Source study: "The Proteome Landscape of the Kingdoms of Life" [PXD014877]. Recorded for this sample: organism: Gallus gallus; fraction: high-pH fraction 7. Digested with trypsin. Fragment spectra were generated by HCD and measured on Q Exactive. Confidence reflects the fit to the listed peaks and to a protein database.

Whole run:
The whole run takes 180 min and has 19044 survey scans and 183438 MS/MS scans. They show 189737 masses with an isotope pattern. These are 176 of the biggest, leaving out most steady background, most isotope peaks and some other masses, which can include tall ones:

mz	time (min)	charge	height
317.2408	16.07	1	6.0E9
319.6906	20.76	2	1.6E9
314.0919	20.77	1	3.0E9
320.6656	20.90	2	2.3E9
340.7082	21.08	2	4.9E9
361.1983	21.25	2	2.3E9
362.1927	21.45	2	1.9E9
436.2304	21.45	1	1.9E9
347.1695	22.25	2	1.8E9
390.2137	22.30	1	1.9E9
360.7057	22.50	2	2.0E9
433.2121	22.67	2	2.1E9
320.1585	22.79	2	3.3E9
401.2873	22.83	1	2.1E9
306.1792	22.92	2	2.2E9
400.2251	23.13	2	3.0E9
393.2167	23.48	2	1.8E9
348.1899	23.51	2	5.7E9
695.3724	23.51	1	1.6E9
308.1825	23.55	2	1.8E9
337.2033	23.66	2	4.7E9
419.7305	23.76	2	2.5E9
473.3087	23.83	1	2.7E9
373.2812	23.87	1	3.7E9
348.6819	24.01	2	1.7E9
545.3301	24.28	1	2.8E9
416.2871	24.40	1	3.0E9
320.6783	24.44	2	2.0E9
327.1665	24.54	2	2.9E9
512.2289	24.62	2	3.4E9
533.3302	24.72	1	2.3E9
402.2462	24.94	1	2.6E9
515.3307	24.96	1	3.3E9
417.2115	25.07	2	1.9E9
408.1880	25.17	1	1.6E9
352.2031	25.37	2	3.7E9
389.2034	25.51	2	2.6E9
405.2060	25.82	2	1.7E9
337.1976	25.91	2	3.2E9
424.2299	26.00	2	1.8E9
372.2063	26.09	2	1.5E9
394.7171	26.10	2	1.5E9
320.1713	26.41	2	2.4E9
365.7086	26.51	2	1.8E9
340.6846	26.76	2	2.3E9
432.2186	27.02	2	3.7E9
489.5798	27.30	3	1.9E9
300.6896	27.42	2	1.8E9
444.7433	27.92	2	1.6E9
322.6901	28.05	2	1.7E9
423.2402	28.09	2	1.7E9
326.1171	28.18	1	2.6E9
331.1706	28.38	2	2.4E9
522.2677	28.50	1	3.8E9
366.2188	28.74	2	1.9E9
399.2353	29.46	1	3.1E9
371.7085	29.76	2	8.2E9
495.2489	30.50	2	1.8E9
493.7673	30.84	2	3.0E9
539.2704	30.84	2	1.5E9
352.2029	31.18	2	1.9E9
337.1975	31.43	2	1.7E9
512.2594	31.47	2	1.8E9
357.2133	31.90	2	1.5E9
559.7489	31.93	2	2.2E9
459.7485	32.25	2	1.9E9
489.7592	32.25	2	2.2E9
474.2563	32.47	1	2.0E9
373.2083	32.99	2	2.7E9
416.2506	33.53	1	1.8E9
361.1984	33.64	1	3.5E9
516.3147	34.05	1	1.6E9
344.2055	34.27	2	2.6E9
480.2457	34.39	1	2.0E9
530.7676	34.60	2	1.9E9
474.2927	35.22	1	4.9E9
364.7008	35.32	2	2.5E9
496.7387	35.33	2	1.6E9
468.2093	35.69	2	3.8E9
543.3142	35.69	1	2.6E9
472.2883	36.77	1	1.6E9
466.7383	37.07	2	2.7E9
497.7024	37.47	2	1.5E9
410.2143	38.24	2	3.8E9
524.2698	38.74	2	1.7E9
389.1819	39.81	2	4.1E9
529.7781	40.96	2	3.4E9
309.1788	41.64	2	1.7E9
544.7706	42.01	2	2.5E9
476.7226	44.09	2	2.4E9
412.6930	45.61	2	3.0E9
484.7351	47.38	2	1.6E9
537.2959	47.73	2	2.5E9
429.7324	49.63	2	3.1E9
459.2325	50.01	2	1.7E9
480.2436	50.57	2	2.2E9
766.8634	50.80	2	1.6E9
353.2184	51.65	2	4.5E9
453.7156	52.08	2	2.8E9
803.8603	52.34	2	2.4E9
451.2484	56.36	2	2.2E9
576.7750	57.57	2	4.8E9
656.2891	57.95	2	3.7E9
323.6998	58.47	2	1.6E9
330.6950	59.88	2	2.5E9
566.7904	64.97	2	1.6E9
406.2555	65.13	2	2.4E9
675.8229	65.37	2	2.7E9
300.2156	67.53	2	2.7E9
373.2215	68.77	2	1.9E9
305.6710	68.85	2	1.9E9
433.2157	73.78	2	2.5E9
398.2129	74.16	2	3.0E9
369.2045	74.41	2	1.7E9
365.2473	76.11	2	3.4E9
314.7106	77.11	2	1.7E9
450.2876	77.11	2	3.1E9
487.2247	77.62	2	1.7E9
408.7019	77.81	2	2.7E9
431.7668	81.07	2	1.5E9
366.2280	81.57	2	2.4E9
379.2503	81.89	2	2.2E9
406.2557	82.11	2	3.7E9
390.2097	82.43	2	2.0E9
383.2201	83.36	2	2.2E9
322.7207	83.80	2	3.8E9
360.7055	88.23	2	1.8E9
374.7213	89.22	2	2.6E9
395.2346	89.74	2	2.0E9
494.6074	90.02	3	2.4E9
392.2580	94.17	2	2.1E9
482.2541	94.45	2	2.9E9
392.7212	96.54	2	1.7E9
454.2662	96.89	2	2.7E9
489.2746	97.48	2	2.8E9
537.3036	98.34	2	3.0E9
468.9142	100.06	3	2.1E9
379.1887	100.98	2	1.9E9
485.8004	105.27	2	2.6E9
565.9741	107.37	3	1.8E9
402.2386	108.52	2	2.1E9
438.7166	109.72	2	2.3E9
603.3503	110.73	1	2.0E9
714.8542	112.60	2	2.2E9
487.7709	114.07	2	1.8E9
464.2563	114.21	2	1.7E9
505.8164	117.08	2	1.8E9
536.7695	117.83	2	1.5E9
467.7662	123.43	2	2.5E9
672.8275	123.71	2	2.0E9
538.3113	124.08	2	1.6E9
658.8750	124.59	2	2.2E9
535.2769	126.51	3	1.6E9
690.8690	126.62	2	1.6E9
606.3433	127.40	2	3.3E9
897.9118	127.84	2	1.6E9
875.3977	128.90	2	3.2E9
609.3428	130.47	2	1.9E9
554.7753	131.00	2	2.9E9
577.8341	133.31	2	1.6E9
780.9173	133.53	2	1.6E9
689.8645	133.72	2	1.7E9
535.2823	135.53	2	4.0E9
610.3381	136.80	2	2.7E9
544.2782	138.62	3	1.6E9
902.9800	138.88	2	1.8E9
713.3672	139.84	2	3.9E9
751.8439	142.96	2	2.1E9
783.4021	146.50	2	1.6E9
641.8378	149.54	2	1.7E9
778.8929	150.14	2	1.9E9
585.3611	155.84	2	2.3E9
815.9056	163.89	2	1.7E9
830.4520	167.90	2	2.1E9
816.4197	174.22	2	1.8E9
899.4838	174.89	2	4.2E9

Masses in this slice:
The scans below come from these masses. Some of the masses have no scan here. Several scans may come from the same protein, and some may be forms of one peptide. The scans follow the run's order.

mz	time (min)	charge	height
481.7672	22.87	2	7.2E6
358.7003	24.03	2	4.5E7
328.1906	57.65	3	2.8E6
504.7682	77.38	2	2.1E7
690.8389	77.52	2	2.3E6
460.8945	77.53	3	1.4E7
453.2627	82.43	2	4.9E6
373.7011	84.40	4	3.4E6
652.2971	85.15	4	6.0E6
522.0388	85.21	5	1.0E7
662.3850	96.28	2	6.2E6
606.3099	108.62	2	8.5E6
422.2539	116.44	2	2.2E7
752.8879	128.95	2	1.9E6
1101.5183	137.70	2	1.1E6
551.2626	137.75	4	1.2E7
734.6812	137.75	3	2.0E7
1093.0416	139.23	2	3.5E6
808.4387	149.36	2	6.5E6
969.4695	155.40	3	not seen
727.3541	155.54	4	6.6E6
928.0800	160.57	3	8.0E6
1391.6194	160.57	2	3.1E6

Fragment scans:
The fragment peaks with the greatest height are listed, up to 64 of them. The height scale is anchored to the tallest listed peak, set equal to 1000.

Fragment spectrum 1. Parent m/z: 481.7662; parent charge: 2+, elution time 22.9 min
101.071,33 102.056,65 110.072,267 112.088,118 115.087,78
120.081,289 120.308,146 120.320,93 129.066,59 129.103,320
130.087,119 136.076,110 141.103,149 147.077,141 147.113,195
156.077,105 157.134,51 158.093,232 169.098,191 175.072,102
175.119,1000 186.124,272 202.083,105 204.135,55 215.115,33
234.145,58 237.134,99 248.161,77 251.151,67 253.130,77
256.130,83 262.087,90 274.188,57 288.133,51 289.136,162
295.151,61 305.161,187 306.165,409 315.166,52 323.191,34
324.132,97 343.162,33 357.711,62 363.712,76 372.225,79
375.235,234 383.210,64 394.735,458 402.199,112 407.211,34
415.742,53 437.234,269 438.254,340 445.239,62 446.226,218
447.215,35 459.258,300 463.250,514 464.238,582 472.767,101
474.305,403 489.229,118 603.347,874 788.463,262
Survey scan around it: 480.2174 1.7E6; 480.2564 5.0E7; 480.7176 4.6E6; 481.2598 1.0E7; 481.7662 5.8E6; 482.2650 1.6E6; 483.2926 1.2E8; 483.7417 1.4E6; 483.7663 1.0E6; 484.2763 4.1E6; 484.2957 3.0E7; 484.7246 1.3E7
What each peak is: none
ID: unidentified

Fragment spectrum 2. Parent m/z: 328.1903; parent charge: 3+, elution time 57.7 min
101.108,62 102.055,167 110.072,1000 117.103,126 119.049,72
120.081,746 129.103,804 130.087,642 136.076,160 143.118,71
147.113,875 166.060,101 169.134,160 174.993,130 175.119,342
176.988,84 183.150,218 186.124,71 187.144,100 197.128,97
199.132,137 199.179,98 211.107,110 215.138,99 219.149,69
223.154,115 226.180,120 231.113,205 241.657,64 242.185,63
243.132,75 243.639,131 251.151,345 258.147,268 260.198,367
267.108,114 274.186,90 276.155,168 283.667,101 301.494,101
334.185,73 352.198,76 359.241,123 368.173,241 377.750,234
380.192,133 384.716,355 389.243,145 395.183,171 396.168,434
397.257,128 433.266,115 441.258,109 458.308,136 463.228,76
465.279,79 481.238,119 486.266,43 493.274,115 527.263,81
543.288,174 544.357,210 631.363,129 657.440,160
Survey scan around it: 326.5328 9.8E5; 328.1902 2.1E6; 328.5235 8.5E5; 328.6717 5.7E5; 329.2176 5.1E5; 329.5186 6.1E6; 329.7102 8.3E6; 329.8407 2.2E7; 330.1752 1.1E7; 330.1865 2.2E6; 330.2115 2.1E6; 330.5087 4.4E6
What each peak is: Imm-H 110.07; y1 147.11; y1-H2O 129.10; y1-NH3 130.09; y6(2+) 384.72; y2-H2O 258.15; y2 276.16; Imm-E 102.06; y3 389.24; internal LHE 380.19; y5 631.36; b4 481.24; internal LHEI 493.27; y7(2+) 441.26; a2 187.14; b2 215.14; b2-H2O 197.13; b4-H2O 463.23; b3 352.20; b3-H2O 334.19; Imm-K 101.11
ID: TLHEILEK
Est. probability: 99%
Alternative assignments: -
Source protein: Maturin (MTURN, A0A8V0Z572)

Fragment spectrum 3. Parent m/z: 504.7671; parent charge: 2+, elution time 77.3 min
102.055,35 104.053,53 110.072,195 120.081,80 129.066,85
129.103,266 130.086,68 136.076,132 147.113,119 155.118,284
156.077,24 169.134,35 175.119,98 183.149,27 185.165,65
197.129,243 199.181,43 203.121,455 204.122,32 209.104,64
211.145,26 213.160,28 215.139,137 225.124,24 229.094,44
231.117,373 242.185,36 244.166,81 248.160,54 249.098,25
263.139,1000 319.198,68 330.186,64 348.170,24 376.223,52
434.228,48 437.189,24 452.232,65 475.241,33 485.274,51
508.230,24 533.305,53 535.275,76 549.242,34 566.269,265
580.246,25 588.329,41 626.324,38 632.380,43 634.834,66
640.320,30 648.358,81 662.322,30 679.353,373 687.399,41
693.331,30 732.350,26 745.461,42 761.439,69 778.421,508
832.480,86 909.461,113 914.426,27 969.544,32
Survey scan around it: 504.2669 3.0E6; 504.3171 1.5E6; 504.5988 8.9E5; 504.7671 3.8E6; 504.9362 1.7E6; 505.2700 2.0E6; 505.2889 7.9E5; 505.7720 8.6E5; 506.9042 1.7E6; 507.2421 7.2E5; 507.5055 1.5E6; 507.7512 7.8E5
What each peak is: y7 778.42; a2 203.12; y6 679.35; b2 231.12; y5 566.27; Imm-Y 136.08; y8 909.46; y1 175.12; b3 330.19; Imm-M 104.05; internal NGG 229.09; y5-NH3 549.24; a2 iso1 204.12; y6-NH3 662.32
ID: VMVLNGGYR
Est. probability: 95%
Alternative assignments: -
Source protein: DNA/RNA-binding protein KIN17 (KIN, A0A8V0XK22)

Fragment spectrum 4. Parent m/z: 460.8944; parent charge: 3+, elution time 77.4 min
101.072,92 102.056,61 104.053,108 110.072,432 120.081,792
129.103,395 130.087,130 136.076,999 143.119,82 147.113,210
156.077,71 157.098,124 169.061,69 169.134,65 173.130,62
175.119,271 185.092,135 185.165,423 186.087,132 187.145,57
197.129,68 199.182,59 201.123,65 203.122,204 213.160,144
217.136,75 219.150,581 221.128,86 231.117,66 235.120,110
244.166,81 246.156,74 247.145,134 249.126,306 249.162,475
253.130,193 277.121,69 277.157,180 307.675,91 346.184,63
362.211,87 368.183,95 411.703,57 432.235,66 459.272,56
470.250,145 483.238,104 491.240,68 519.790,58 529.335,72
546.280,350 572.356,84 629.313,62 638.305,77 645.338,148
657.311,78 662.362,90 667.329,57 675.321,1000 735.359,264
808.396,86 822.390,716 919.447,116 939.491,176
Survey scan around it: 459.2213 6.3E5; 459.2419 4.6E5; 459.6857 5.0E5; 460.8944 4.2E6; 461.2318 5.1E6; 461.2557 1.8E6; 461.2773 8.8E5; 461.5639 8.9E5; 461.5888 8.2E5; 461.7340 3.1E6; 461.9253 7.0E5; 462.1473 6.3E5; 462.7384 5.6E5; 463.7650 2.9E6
What each peak is: Imm-Y 136.08; Imm-F 120.08; y7 822.39; a2 249.16; Imm-H 110.07; y6 735.36; y2 253.13; b2 277.16; y8 919.45; y2-H2O 235.12; internal PFTH 483.24; y6(2+) 368.18; Imm-Q 101.07; y5 638.31; y1 156.08; y4 491.24; y7(2+) 411.70
ID: YLGQPSPFTHPH
Est. probability: 99%
Alternative assignments: -
Source protein: Xaa-Pro aminopeptidase 3 (XPNPEP3, F1NH26)

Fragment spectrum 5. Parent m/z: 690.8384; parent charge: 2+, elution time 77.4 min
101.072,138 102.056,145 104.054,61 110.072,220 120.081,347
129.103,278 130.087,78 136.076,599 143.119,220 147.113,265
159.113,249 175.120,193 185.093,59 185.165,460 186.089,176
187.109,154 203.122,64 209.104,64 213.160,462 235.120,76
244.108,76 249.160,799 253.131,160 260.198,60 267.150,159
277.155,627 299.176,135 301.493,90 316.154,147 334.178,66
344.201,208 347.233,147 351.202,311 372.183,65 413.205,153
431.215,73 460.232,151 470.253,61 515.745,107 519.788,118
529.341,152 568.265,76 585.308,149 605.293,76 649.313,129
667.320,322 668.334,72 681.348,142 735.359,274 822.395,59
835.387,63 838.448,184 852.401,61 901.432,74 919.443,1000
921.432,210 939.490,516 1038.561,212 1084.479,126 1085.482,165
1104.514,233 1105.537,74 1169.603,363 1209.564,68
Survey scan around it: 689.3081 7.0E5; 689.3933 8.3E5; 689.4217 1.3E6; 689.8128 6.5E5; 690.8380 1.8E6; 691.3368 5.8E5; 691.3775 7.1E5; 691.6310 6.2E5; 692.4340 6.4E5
Same neutral mass as scan 4, at another charge and at about the same time. Recurring here: scan 4's b2, y2, y6, y7 and y8.
What each peak is: y8 919.44; a2 249.16; b2 277.16; Imm-Y 136.08; Imm-F 120.08; internal PSPFTH 667.32; y6 735.36; y10 1104.51; Imm-H 110.07; y2 253.13; y8(2+) 460.23; Imm-Q 101.07; y9-NH3(2+) 515.75; y2-H2O 235.12; y8-H2O 901.43; b3 334.18; y7 822.40
ID: YLGQPSPFTHPH
Est. probability: 99%
Alternative assignments: -
Source protein: Xaa-Pro aminopeptidase 3 (XPNPEP3, F1NH26)

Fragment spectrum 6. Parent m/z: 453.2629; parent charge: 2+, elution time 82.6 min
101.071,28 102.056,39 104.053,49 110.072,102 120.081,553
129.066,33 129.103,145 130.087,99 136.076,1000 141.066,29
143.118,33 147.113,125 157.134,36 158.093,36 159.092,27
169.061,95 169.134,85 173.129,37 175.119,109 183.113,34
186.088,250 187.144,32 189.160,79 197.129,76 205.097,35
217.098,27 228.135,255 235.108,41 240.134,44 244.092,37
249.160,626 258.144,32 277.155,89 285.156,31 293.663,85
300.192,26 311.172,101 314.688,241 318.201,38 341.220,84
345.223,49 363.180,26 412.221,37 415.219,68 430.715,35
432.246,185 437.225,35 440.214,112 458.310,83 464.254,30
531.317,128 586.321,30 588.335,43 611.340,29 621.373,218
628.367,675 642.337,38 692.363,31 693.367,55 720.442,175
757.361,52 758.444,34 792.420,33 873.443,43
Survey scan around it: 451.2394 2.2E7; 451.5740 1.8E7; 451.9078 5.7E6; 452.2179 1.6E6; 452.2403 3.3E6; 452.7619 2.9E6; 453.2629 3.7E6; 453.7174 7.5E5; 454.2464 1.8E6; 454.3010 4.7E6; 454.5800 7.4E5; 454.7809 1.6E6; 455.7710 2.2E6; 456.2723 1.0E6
What each peak is: Imm-Y 136.08; b2 186.09; y5 621.37; y6 720.44; y1 175.12; b2-NH3 169.06; y4 458.31; y3 345.22; a2 158.09; b3 285.16; Imm-Q 101.07
ID: GQVYILGR
Est. probability: 75%
Alternative assignments: another sequence or form (confidence 25%)
Source protein: Argininosuccinate synthase (ass1, Q66I24, Danio rerio), if the peptide is right

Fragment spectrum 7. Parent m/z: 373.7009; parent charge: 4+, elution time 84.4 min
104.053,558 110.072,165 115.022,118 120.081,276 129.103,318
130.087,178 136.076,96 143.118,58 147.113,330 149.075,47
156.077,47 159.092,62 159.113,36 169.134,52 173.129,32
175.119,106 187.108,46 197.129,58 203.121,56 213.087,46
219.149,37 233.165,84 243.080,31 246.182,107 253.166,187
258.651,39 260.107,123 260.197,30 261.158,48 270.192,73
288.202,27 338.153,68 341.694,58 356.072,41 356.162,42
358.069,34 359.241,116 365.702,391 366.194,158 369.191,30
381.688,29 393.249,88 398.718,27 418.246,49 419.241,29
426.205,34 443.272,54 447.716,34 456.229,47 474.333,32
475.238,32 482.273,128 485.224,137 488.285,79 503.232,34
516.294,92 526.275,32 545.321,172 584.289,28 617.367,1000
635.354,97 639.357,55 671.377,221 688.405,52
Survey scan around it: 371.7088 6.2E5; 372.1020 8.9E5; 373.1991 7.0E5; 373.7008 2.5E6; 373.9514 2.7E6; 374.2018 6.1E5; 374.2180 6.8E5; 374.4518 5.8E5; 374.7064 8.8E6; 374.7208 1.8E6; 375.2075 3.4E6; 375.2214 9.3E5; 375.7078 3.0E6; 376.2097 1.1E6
What each peak is: b2-NH3 253.17; y4 545.32; Imm-H 110.07; b4 482.27; y3 359.24; y1 175.12; b2 270.19; Imm-W 159.09; y5(2+) 341.69; y7(2+) 456.23; y7-NH3(2+) 447.72; y6(2+) 398.72; y2 288.20
ID: LRPDVDNHWALR
Est. probability: 99%
Alternative assignments: -
Source protein: Transcription initiation factor TFIID subunit 6 (TAF6, P49848, Homo sapiens)

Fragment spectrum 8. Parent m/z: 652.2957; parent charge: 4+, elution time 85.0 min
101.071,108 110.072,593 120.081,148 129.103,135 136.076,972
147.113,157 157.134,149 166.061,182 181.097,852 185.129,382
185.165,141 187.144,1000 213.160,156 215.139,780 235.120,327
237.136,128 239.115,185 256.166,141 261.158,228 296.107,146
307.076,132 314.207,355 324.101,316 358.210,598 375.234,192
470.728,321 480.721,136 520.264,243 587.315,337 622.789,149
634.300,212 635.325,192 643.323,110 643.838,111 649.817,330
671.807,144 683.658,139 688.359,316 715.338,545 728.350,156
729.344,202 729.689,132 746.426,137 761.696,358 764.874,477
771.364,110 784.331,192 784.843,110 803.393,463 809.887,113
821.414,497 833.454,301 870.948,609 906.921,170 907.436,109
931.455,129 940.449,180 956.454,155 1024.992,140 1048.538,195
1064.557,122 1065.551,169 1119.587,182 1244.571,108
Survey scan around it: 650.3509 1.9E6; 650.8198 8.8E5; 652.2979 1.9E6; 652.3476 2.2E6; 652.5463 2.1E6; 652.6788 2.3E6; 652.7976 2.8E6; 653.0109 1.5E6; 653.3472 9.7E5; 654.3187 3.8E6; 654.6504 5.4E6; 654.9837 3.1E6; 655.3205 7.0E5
What each peak is: Imm-Y 136.08; y3-NH3 358.21; Imm-H 110.07; y7 803.39; y20(3+) 761.70; y5 587.32; y8(2+) 470.73; y6 688.36; b2 324.10; y9(2+) 520.26; y19(3+) 729.34; y3 375.23; b13(2+) 784.33; y8 940.45; y16(2+) 906.92; y13(2+) 728.35; y17(2+) 956.45; a2 296.11; y12(2+) 671.81; y18(2+) 1024.99; y18(3+) 683.66; y14(2+) 809.89
ID: YC[+57.0215]PHHVGHYLGMDVHDTPDISR
Est. probability: 99%
Alternative assignments: -
Source protein: Xaa-Pro aminopeptidase 3 (XPNPEP3, F1NH26)

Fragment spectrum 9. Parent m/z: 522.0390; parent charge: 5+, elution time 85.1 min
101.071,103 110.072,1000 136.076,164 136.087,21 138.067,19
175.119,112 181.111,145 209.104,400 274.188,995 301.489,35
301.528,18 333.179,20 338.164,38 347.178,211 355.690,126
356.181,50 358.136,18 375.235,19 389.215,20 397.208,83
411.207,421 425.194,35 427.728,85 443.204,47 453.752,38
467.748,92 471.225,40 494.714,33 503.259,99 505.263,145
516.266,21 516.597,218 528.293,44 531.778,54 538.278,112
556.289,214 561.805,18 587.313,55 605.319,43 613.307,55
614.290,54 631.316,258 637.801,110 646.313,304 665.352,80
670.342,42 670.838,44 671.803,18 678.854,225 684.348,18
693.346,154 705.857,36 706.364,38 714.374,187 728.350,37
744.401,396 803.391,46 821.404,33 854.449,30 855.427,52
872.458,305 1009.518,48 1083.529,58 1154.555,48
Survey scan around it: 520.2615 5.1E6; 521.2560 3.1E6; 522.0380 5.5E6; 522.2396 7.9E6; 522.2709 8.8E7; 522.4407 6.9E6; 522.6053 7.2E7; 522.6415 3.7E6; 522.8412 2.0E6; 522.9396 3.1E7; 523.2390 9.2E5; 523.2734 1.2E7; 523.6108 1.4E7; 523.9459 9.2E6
Same neutral mass as scan 8, at another charge and at about the same time. Recurring here: scan 8's y3, y5, y7, y12(2+) and y13(2+).
What each peak is: Imm-H 110.07; y9(3+) 347.18; Imm-Y 136.08; y1 175.12; y5 587.31; y10 1154.56; y7 803.39; y13(2+) 728.35; b8(2+) 494.71; y3 375.24; y12(2+) 671.80
ID: YC[+57.0215]PHHVGHYLGMDVHDTPDISR
Est. probability: 90%
Alternative assignments: -
Source protein: Xaa-Pro aminopeptidase 3 (XPNPEP3, F1NH26)
Probably mixed in: HAFSLHQLQNDVR [z=3] - b2 209.10; y2 274.19; y3 389.22; b4 443.20; y4 503.26; b5 556.29; y5 631.32; b6 693.35; y6 744.40; b7 821.40; y7 872.46; y8 1009.52

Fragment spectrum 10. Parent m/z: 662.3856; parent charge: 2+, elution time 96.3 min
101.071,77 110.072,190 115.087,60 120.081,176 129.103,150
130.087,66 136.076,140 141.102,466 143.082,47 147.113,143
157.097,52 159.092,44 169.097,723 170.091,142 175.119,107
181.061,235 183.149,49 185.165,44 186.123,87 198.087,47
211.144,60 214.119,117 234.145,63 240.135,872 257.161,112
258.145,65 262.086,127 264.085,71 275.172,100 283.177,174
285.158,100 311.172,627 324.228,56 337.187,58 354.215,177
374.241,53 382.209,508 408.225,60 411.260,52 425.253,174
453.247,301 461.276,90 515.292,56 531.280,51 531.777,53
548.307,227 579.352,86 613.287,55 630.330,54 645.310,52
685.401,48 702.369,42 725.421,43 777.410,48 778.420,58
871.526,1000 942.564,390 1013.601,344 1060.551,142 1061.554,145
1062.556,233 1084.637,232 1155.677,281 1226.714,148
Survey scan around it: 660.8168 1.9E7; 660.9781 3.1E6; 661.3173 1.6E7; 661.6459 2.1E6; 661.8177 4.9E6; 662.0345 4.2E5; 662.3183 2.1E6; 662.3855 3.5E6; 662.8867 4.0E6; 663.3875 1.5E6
What each peak is: y8 871.53; b3 240.14; b2 169.10; b4 311.17; b5 382.21; a2 141.10; y9 942.56; y10 1013.60; b6 453.25; y12 1155.68; y11 1084.64; y5 548.31; a5 354.22; a4 283.18; a6 425.25; y1-H2O 129.10; y13 1226.71; y1 147.11; internal AAA 214.12; y2-H2O 257.16; y2 275.17; internal AAAA 285.16; y4 461.28; Imm-Q 101.07; y1-NH3 130.09; y2-NH3 258.15; internal PL 211.14; internal AA-CO 115.09; internal PLI 324.23; y3 374.24; internal PLIS 411.26; y5-NH3 531.28; internal PL-CO 183.15; internal AA 143.08
ID: PAAAAAPLISSVQK
Est. probability: 99%
Alternative assignments: -
Source protein: FIG4 phosphoinositide 5-phosphatase (FIG4, A0A8V0YGB7)

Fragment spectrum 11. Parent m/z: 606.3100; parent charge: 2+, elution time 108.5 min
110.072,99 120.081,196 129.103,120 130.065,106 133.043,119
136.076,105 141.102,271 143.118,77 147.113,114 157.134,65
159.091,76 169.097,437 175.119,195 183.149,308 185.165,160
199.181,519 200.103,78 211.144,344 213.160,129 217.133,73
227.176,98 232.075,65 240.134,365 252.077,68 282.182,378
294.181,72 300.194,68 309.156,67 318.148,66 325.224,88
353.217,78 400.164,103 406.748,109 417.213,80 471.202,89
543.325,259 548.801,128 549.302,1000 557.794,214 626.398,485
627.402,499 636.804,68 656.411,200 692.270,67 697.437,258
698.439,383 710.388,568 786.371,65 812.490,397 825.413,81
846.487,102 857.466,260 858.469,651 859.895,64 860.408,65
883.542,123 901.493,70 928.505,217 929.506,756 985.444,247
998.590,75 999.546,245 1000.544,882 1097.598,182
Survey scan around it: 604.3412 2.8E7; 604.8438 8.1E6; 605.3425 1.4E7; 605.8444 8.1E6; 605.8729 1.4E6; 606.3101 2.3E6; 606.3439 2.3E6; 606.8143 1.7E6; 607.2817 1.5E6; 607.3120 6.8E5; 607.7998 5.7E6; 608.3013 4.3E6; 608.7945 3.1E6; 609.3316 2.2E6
What each peak is: y6 710.39; a2 199.18; y8 985.44; Imm-F 120.08; y1-H2O 129.10; Imm-C(cam) 133.04; y1 147.11; Imm-Y 136.08; b2 227.18; y7 825.41; y2 294.18
ID: IIC[+57.0215]DPGYVFK
Est. probability: 90%
Alternative assignments: -
Source protein: Complement component 4 binding protein, secretory (C4BPS, A0A8V1AA32)

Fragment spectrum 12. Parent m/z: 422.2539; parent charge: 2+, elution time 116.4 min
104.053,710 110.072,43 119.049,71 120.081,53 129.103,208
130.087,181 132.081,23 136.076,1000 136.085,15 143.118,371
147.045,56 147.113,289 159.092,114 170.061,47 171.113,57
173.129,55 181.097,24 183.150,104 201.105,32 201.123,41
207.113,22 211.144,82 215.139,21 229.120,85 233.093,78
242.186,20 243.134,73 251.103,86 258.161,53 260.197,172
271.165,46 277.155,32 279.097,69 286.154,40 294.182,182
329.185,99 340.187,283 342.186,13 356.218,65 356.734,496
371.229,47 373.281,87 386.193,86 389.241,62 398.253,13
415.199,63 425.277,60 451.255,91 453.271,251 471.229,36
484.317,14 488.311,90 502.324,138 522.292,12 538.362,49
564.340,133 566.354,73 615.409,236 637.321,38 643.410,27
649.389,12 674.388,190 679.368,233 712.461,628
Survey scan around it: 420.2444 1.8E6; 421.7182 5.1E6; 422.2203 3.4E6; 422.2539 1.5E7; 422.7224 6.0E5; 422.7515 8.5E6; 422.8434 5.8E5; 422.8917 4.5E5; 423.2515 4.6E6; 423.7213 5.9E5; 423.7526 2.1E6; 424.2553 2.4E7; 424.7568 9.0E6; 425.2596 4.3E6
What each peak is: Imm-M 104.05; y6 712.46; y6(2+) 356.73; y1 147.11; internal PLE 340.19; internal PLEI 453.27; y5 615.41; y1-H2O 129.10; y1-NH3 130.09; y2 260.20; y4 502.32; y3 373.28; internal PLEIL 566.35; internal LEI 356.22; b4 471.23; a2 201.11; y2-H2O 242.19; y4-H2O 484.32; b3 342.19
ID: MPLEILK
Est. probability: 95%
Alternative assignments: -
Source protein: FIG4 phosphoinositide 5-phosphatase (FIG4, A0A8V0YGB7)

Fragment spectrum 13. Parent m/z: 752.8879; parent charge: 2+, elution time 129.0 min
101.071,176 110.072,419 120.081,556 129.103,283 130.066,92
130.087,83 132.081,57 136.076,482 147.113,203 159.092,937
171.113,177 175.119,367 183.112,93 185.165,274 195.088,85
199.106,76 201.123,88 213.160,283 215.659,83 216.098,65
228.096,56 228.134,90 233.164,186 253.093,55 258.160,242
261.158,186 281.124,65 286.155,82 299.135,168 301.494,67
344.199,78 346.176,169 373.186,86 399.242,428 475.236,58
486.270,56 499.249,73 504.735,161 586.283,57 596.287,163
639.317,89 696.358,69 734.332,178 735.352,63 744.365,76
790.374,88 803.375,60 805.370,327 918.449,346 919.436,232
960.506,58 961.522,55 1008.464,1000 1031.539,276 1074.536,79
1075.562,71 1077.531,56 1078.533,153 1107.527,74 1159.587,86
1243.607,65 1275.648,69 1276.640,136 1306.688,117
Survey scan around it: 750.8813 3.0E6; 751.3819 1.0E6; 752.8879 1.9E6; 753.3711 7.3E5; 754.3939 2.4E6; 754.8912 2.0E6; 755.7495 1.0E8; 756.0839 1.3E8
What each peak is: Imm-F 120.08; y1 175.12; y8 918.45; y7 805.37; y9 1031.54; y6 734.33; a2 171.11; Imm-Q 101.07; b3 346.18; y10 1159.59; internal PFQ 373.19; y2-H2O 286.16; b2 199.11; internal PFQL 486.27
ID: TPFQLIAAEETER
Est. probability: 99%
Alternative assignments: -
Source protein: Maturin (MTURN, A0A8V0Z572)

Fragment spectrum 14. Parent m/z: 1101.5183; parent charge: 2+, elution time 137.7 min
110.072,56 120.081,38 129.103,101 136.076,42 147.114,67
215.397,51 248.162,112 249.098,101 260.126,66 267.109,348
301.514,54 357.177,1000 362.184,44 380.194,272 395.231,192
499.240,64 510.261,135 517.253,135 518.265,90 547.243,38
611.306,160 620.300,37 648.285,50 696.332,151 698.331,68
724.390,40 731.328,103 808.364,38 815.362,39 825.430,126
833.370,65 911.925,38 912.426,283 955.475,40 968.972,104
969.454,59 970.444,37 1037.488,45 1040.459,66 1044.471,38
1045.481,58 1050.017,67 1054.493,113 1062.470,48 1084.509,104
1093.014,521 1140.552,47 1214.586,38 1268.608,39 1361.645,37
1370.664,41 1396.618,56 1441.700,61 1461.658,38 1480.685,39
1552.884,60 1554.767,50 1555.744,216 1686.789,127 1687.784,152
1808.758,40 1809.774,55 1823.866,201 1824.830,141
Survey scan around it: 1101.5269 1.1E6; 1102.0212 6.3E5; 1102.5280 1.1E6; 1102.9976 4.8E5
What each peak is: parent-NH3(2+) 1093.01; b2 267.11; b3 380.19; y3 395.23; y5 611.31; y4 510.26; b4 517.25; y7 825.43; y2 248.16; b12-NH3(2+) 731.33; y1-H2O 129.10; b2-H2O 249.10; y1 147.11; b7 833.37; b4-H2O 499.24; Imm-H 110.07; y13 1554.77; b5 648.29; b9 1062.47; y9 1140.55; b3-H2O 362.18; y6 724.39; y10 1268.61; b7-H2O 815.36; Imm-F 120.08; b9-H2O 1044.47; y15(2+) 911.93; a5 620.30
ID: EHIHMNATQWETLTDFTK
Est. probability: 99%
Alternative assignments: -
Source protein: DNA/RNA-binding protein KIN17 (KIN, A0A8V0XK22)

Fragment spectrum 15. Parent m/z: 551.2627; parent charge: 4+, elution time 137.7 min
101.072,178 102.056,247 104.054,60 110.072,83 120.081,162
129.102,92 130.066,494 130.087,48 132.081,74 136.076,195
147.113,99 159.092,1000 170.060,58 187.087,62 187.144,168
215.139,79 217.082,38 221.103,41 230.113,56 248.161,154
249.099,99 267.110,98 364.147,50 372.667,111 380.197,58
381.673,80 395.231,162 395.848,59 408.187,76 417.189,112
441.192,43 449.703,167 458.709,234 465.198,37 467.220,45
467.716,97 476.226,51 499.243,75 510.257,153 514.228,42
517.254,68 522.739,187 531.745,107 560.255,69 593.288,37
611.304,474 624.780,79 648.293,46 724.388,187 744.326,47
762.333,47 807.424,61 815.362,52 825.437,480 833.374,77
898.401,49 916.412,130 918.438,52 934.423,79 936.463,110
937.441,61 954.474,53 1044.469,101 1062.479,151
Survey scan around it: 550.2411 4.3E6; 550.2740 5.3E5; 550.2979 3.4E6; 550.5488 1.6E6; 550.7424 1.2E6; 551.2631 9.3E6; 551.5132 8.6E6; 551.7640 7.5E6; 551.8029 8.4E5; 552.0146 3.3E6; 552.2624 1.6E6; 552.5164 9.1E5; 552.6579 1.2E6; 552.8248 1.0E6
The same neutral mass as scan 14, at another charge and at about the same time. Recurring here: scan 14's b9, y1, y2, y3, y4, y5, y6 and y7.
What each peak is: Imm-W 159.09; y7 825.44; y5 611.30; a1 102.06; b8-H2O(2+) 458.71; b9-H2O(2+) 522.74; y6 724.39; Imm-Q 101.07; internal TL-CO 187.14; Imm-F 120.08; y3 395.23; y2 248.16; y4 510.26; b9 1062.48; b8-H2O 916.41; b7(2+) 417.19; b6-H2O(2+) 372.67; y8-H2O 936.46; b9(2+) 531.75; b9-H2O 1044.47; y1 147.11; b2-H2O 249.10; b2 267.11; b8(2+) 467.72; y1-H2O 129.10; Imm-H 110.07; b6(2+) 381.67; internal TL 215.14; b10(2+) 624.78; b8 934.42; b7 833.37; b7-H2O(2+) 408.19; b4-H2O 499.24; b4 517.25; y7-H2O 807.42; Imm-M 104.05; b3 380.20; internal TQ 230.11; y8 954.47; b7-H2O 815.36; y1-NH3 130.09; b6 762.33; b6-H2O 744.33; b5 648.29; internal TD 217.08; y5-H2O 593.29; internal TDFT 465.20
ID: EHIHMNATQWETLTDFTK
Est. probability: 99%
Alternative assignments: -
Source protein: DNA/RNA-binding protein KIN17 (KIN, A0A8V0XK22)

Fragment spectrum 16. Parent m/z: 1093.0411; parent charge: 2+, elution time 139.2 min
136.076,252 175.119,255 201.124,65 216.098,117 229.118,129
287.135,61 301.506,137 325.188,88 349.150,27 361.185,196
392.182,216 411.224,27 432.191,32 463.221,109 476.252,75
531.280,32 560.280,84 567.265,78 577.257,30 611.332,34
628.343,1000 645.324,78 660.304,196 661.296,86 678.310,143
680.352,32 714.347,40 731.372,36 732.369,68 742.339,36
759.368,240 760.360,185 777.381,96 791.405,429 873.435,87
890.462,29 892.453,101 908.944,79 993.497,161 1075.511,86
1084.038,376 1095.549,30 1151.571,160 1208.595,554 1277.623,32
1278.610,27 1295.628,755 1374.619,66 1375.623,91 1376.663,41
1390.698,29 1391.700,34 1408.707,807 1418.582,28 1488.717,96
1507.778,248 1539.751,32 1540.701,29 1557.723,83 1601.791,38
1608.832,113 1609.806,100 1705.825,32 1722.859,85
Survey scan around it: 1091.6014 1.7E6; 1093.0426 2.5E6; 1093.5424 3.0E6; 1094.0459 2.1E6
What each peak is: y6 628.34; y14 1408.71; y13 1295.63; y12 1208.60; parent-H2O(2+) 1084.04; y1 175.12; Imm-Y 136.08; y15 1507.78; b7-H2O 759.37; b3 392.18; y3 361.19; b6-H2O 660.30; b7-NH3 760.36; y9 993.50; y11 1151.57; b6 678.31; b2 229.12; internal NT 216.10; y16 1608.83; b4 463.22; b7 777.38; b8-NH3 873.44; b6-NH3 661.30; y17 1722.86; b15 1557.72; y11-H2O(2+) 567.27; a2 201.12; internal ANT 287.14; y14-H2O iso1 1391.70; y17-NH3 1705.83; y5 531.28; b5 577.26; b8 890.46; y14-H2O 1390.70; b15-NH3 1540.70; internal YAN 349.15
ID: DLYANTVLSGGTSMFPGIADR
Est. probability: 90%
Alternative assignments: -
Source protein: Actin (act-5, O45815, Caenorhabditis elegans)

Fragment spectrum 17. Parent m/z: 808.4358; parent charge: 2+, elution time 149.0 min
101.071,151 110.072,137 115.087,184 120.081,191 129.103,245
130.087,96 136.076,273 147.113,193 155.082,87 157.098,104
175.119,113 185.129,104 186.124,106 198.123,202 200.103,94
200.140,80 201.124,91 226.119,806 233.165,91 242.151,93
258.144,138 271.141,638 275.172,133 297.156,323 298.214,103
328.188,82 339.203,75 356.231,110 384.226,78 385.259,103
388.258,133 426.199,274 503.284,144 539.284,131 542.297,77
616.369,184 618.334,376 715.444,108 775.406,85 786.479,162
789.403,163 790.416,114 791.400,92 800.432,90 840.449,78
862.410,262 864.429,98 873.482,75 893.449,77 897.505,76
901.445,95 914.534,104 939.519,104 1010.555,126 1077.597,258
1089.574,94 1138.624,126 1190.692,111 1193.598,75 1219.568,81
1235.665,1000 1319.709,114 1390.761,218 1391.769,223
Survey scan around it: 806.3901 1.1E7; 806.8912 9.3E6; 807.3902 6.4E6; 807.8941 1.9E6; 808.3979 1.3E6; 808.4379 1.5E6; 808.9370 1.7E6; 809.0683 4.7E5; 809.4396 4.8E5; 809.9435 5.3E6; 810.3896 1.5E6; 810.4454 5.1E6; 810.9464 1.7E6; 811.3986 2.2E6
What each peak is: b2 226.12; b3 297.16; b4 426.20; Imm-Y 136.08; y9 1077.60; y1-H2O 129.10; y12 iso1 1391.77; y12 1390.76; a2 198.12; y1 147.11; y5 616.37; y7 786.48; Imm-Q 101.07; y4 503.28; y2-NH3 258.14; y3 388.26; y2 275.17; b5 539.28; y10 1190.69; y6 715.44; y8 914.53; y1-NH3 130.09; b8 901.45; internal VLD 328.19; y8-NH3 897.51
ID: PQAELYQAVLDIQK
Est. probability: 99%
Alternative assignments: -
Source protein: Xaa-Pro aminopeptidase 3 (XPNPEP3, F1NH26)

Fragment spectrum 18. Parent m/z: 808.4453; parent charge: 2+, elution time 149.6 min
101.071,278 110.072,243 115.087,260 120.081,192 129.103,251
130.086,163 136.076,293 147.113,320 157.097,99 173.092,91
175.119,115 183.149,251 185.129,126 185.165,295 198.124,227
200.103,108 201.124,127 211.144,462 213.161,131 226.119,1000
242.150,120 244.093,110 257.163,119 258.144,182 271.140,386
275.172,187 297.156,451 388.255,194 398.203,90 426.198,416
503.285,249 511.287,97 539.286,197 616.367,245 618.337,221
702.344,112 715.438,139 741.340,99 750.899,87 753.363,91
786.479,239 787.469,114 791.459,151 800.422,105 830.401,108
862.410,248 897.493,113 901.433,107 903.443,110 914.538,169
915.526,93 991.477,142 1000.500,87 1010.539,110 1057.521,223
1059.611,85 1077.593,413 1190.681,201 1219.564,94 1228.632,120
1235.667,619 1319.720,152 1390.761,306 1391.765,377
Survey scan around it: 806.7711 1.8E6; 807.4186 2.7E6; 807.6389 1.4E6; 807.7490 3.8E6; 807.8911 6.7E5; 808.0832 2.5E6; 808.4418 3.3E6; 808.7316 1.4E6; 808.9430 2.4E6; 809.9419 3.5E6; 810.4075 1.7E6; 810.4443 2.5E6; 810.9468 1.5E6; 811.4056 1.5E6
Same precursor as scan 17. Recurring here: that scan's y4, y5, y6, y7, y8, y9, y10 and y12.
What each peak is: b2 226.12; b3 297.16; b4 426.20; y9 1077.59; y12 iso1 1391.77; y1 147.11; y12 1390.76; internal VL-CO 185.17; Imm-Y 136.08; Imm-Q 101.07; y1-H2O 129.10; y4 503.29; y5 616.37; y7 786.48; a2 198.12; y10 1190.68; b5 539.29; y3 388.26; y2 275.17; y2-NH3 258.14; y8 914.54; y1-NH3 130.09; y11 1319.72; y6 715.44; internal VL 213.16; internal IQ 242.15; b11 1228.63; y2-H2O 257.16; y8-NH3 897.49; b6 702.34; internal QA 200.10; b7 830.40; b8 901.43; a5 511.29; a4 398.20; y13-H2O(2+) 750.90; b9 1000.50
ID: PQAELYQAVLDIQK
Est. probability: 90%
Alternative assignments: -
Source protein: Xaa-Pro aminopeptidase 3 (XPNPEP3, F1NH26)

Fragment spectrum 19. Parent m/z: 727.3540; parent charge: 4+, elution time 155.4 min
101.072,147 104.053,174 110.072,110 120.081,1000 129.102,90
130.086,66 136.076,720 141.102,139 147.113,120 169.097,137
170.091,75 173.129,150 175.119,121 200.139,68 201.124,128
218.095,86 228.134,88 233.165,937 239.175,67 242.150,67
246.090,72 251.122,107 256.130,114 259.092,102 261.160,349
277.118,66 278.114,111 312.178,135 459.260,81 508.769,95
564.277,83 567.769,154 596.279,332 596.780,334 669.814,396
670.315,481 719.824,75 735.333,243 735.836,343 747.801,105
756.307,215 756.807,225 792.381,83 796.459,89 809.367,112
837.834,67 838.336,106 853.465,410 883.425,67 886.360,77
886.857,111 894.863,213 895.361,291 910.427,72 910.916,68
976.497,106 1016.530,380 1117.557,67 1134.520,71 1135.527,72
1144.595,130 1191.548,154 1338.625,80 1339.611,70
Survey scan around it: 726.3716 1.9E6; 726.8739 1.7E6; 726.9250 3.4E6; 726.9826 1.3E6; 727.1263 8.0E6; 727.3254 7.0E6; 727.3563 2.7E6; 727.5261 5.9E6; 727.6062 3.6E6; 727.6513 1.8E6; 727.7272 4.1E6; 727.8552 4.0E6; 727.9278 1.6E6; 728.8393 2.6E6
What each peak is: Imm-F 120.08; a2 233.17; Imm-Y 136.08; y8 853.47; y9 1016.53; b2 261.16; Imm-Q 101.07; y2 312.18; y10 1144.60; y1 175.12; internal YGG 278.11; Imm-H 110.07; y9(2+) 508.77
ID: LFEELYEDHGDTLSLQYGGSQLVHR
Est. probability: 90%
Alternative assignments: -
Source protein: FIG4 phosphoinositide 5-phosphatase (FIG4, A0A8V0YGB7)

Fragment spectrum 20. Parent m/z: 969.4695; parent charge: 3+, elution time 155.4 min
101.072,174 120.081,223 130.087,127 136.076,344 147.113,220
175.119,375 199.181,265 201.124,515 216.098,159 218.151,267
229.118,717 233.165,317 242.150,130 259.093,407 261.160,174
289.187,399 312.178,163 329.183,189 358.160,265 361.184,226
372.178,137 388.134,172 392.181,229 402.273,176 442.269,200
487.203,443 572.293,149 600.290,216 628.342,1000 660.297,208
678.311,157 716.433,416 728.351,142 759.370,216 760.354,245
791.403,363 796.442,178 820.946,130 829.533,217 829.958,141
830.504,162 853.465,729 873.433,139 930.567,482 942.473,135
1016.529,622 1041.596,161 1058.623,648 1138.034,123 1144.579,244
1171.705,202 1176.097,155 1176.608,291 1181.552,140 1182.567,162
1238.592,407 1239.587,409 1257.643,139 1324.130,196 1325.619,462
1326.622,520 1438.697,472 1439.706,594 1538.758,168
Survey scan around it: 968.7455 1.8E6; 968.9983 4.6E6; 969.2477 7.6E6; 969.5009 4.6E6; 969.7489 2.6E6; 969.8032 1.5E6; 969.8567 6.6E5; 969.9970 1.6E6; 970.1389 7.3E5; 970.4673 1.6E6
Same neutral mass as scan 19, in a different charge state and at about the same time. Shared peaks include scan 19's b2, y1, y2, y8, y9 and y10.
What each peak is: y8 853.47; y9 1016.53; b22-H2O(2+) 1239.59; y1 175.12; Imm-Y 136.08; a2 233.17; y10 1144.58; Imm-F 120.08; internal LSLQ 442.27; internal SLQ 329.18; y7 796.44; b2 261.16; Imm-Q 101.07; y2 312.18; internal EEL 372.18; y20(2+) 1138.03
ID: LFEELYEDHGDTLSLQYGGSQLVHR
Est. probability: 90%
Alternative assignments: -
Source protein: FIG4 phosphoinositide 5-phosphatase (FIG4, A0A8V0YGB7)

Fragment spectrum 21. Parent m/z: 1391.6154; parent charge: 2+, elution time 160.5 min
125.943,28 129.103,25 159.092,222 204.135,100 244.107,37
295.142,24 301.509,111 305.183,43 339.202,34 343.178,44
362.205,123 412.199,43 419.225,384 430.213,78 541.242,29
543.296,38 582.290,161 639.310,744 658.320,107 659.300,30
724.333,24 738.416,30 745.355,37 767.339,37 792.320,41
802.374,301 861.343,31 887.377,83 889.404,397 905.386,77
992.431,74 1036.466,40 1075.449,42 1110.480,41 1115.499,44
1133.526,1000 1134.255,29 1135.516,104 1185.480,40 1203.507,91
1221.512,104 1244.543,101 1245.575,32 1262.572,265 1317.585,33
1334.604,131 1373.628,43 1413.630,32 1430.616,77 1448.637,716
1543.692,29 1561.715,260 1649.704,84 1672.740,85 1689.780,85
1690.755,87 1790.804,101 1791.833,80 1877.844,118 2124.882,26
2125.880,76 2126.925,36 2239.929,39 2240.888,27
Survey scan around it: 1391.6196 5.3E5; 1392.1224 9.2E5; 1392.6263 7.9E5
What each peak is: y11 1133.53; y7 639.31; y14 1448.64; y9 889.40; y5 419.23; y8 802.37; y12 1262.57; y15 1561.72; Imm-W 159.09; y6 582.29; b12 1334.60; y4 362.21; y18 1877.84; b6 658.32; b11 1221.51; y17 1790.80; y12-H2O 1244.54; y2 204.14; b11-H2O 1203.51; y16 1689.78; y16-NH3 1672.74; b15 1649.70; b8-H2O 887.38; b4 430.21; y14-H2O 1430.62; b8 905.39; b9 992.43; y11-H2O 1115.50; b3 343.18; b4-H2O 412.20; y3 305.18; b13-H2O 1373.63; b10-H2O 1075.45; y10 1036.47; y21 2239.93; b5 543.30; internal GW 244.11; b7 745.36; b19-NH3 2126.93; b12-NH3 1317.59; y15-H2O 1543.69; a2 129.10
ID: VGWSLDSC[+57.0215]STQLGEEPFSYGYGGTGK
Est. probability: 99%
Alternative assignments: -
Source protein: Heterogeneous nuclear ribonucleoprotein U like 1 (HNRNPUL1, A0A8V0Y631)

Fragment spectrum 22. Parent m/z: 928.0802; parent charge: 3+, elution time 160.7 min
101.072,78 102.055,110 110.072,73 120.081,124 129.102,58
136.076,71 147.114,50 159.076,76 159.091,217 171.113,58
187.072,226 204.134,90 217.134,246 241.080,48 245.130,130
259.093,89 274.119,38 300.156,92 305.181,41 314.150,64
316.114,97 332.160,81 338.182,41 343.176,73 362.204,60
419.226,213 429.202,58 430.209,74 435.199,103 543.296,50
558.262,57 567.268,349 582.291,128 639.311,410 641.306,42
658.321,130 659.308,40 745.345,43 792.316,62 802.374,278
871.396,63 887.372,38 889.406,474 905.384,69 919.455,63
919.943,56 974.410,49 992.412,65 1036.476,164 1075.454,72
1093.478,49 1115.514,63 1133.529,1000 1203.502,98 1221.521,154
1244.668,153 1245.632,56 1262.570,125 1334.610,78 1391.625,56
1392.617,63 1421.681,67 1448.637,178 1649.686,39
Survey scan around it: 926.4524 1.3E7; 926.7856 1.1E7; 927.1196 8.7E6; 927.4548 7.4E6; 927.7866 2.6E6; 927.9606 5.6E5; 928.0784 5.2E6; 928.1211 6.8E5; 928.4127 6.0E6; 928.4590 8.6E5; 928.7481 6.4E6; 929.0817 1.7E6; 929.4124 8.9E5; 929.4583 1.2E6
The same neutral mass as scan 21, in a different charge state and at about the same time. Recurring here: scan 21's y6, y7, y8, y9, y10, y11, y12 and y14.
What each peak is: y11 1133.53; y9 889.41; y7 639.31; y11(2+) 567.27; y8 802.37; internal PF-CO 217.13; internal GE 187.07; Imm-W 159.09; y5 419.23; y14 1448.64; y10 1036.48; b11 1221.52; internal PF 245.13; b6 658.32; y6 582.29; y12 1262.57; Imm-F 120.08; Imm-E 102.06; b11-H2O 1203.50; internal GEE 316.11; internal LGE 300.16; y2 204.13; internal EE 259.09; internal PFS 332.16; b12 1334.61; Imm-Q 101.07; internal GT 159.08; b4 430.21; b3 343.18; b10-H2O 1075.45; Imm-Y 136.08; b8 905.38; b9 992.41; internal PFS-H2O 314.15; y9-H2O 871.40; b13 iso1 1392.62; y11-H2O 1115.51; y4 362.20; internal LGEE 429.20; a2 129.10; internal LG 171.11; y11-H2O(2+) 558.26; b13 1391.63; b5 543.30; y1 147.11; b9-H2O 974.41; internal EE-H2O 241.08; y3 305.18; internal WS 274.12; b8-H2O 887.37
ID: VGWSLDSC[+57.0215]STQLGEEPFSYGYGGTGK
Est. probability: 99%
Alternative assignments: -
Source protein: Heterogeneous nuclear ribonucleoprotein U like 1 (HNRNPUL1, A0A8V0Y631)

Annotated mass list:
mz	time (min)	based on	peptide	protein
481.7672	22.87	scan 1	unknown	-
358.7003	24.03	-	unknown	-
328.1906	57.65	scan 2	TLHEILEK	MTURN
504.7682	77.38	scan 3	VMVLNGGYR	KIN
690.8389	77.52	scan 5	YLGQPSPFTHPH	XPNPEP3
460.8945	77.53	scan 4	YLGQPSPFTHPH	XPNPEP3
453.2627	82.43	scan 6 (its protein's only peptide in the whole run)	GQVYILGR (uncertain)	ass1, if the peptide is right (rests on one peptide)
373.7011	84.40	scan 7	LRPDVDNHWALR	TAF6
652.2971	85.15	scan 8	YC[+57.0215]PHHVGHYLGMDVHDTPDISR	XPNPEP3
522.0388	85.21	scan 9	YC[+57.0215]PHHVGHYLGMDVHDTPDISR	XPNPEP3
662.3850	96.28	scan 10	PAAAAAPLISSVQK	FIG4
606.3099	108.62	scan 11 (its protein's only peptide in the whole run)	IIC[+57.0215]DPGYVFK	C4BPS (rests on one peptide)
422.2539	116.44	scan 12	MPLEILK	FIG4
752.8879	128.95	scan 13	TPFQLIAAEETER	MTURN
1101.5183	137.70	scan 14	EHIHMNATQWETLTDFTK	KIN
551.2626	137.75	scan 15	EHIHMNATQWETLTDFTK	KIN
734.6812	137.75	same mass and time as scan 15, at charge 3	EHIHMNATQWETLTDFTK	KIN
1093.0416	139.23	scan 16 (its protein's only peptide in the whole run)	DLYANTVLSGGTSMFPGIADR	act-5 (rests on one peptide)
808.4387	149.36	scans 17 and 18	PQAELYQAVLDIQK	XPNPEP3
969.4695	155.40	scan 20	LFEELYEDHGDTLSLQYGGSQLVHR	FIG4
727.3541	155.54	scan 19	LFEELYEDHGDTLSLQYGGSQLVHR	FIG4
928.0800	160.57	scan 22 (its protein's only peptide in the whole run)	VGWSLDSC[+57.0215]STQLGEEPFSYGYGGTGK	HNRNPUL1 (rests on one peptide)
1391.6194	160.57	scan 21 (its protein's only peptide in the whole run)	VGWSLDSC[+57.0215]STQLGEEPFSYGYGGTGK	HNRNPUL1 (rests on one peptide)

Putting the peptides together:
- Scans 2 and 13: 2 peptides of Maturin (MTURN, A0A8V0Z572). These scans cover residues 17-29 and 81-88 of its 139 residues.
- Scans 3, 14 and 15: 2 peptides of DNA/RNA-binding protein KIN17 (KIN, A0A8V0XK22). These scans cover residues 103-120 and 340-348 of its 390 residues.
- Scans 4, 5, 8, 9, 17 and 18: 3 peptides of Xaa-Pro aminopeptidase 3 (XPNPEP3, F1NH26). These scans cover residues 39-50, 350-363 and 412-433 of its 502 residues.
- Scans 10, 12, 19 and 20: 3 peptides of FIG4 phosphoinositide 5-phosphatase (FIG4, A0A8V0YGB7). These scans cover residues 2-15, 185-191 and 530-554 of its 909 residues.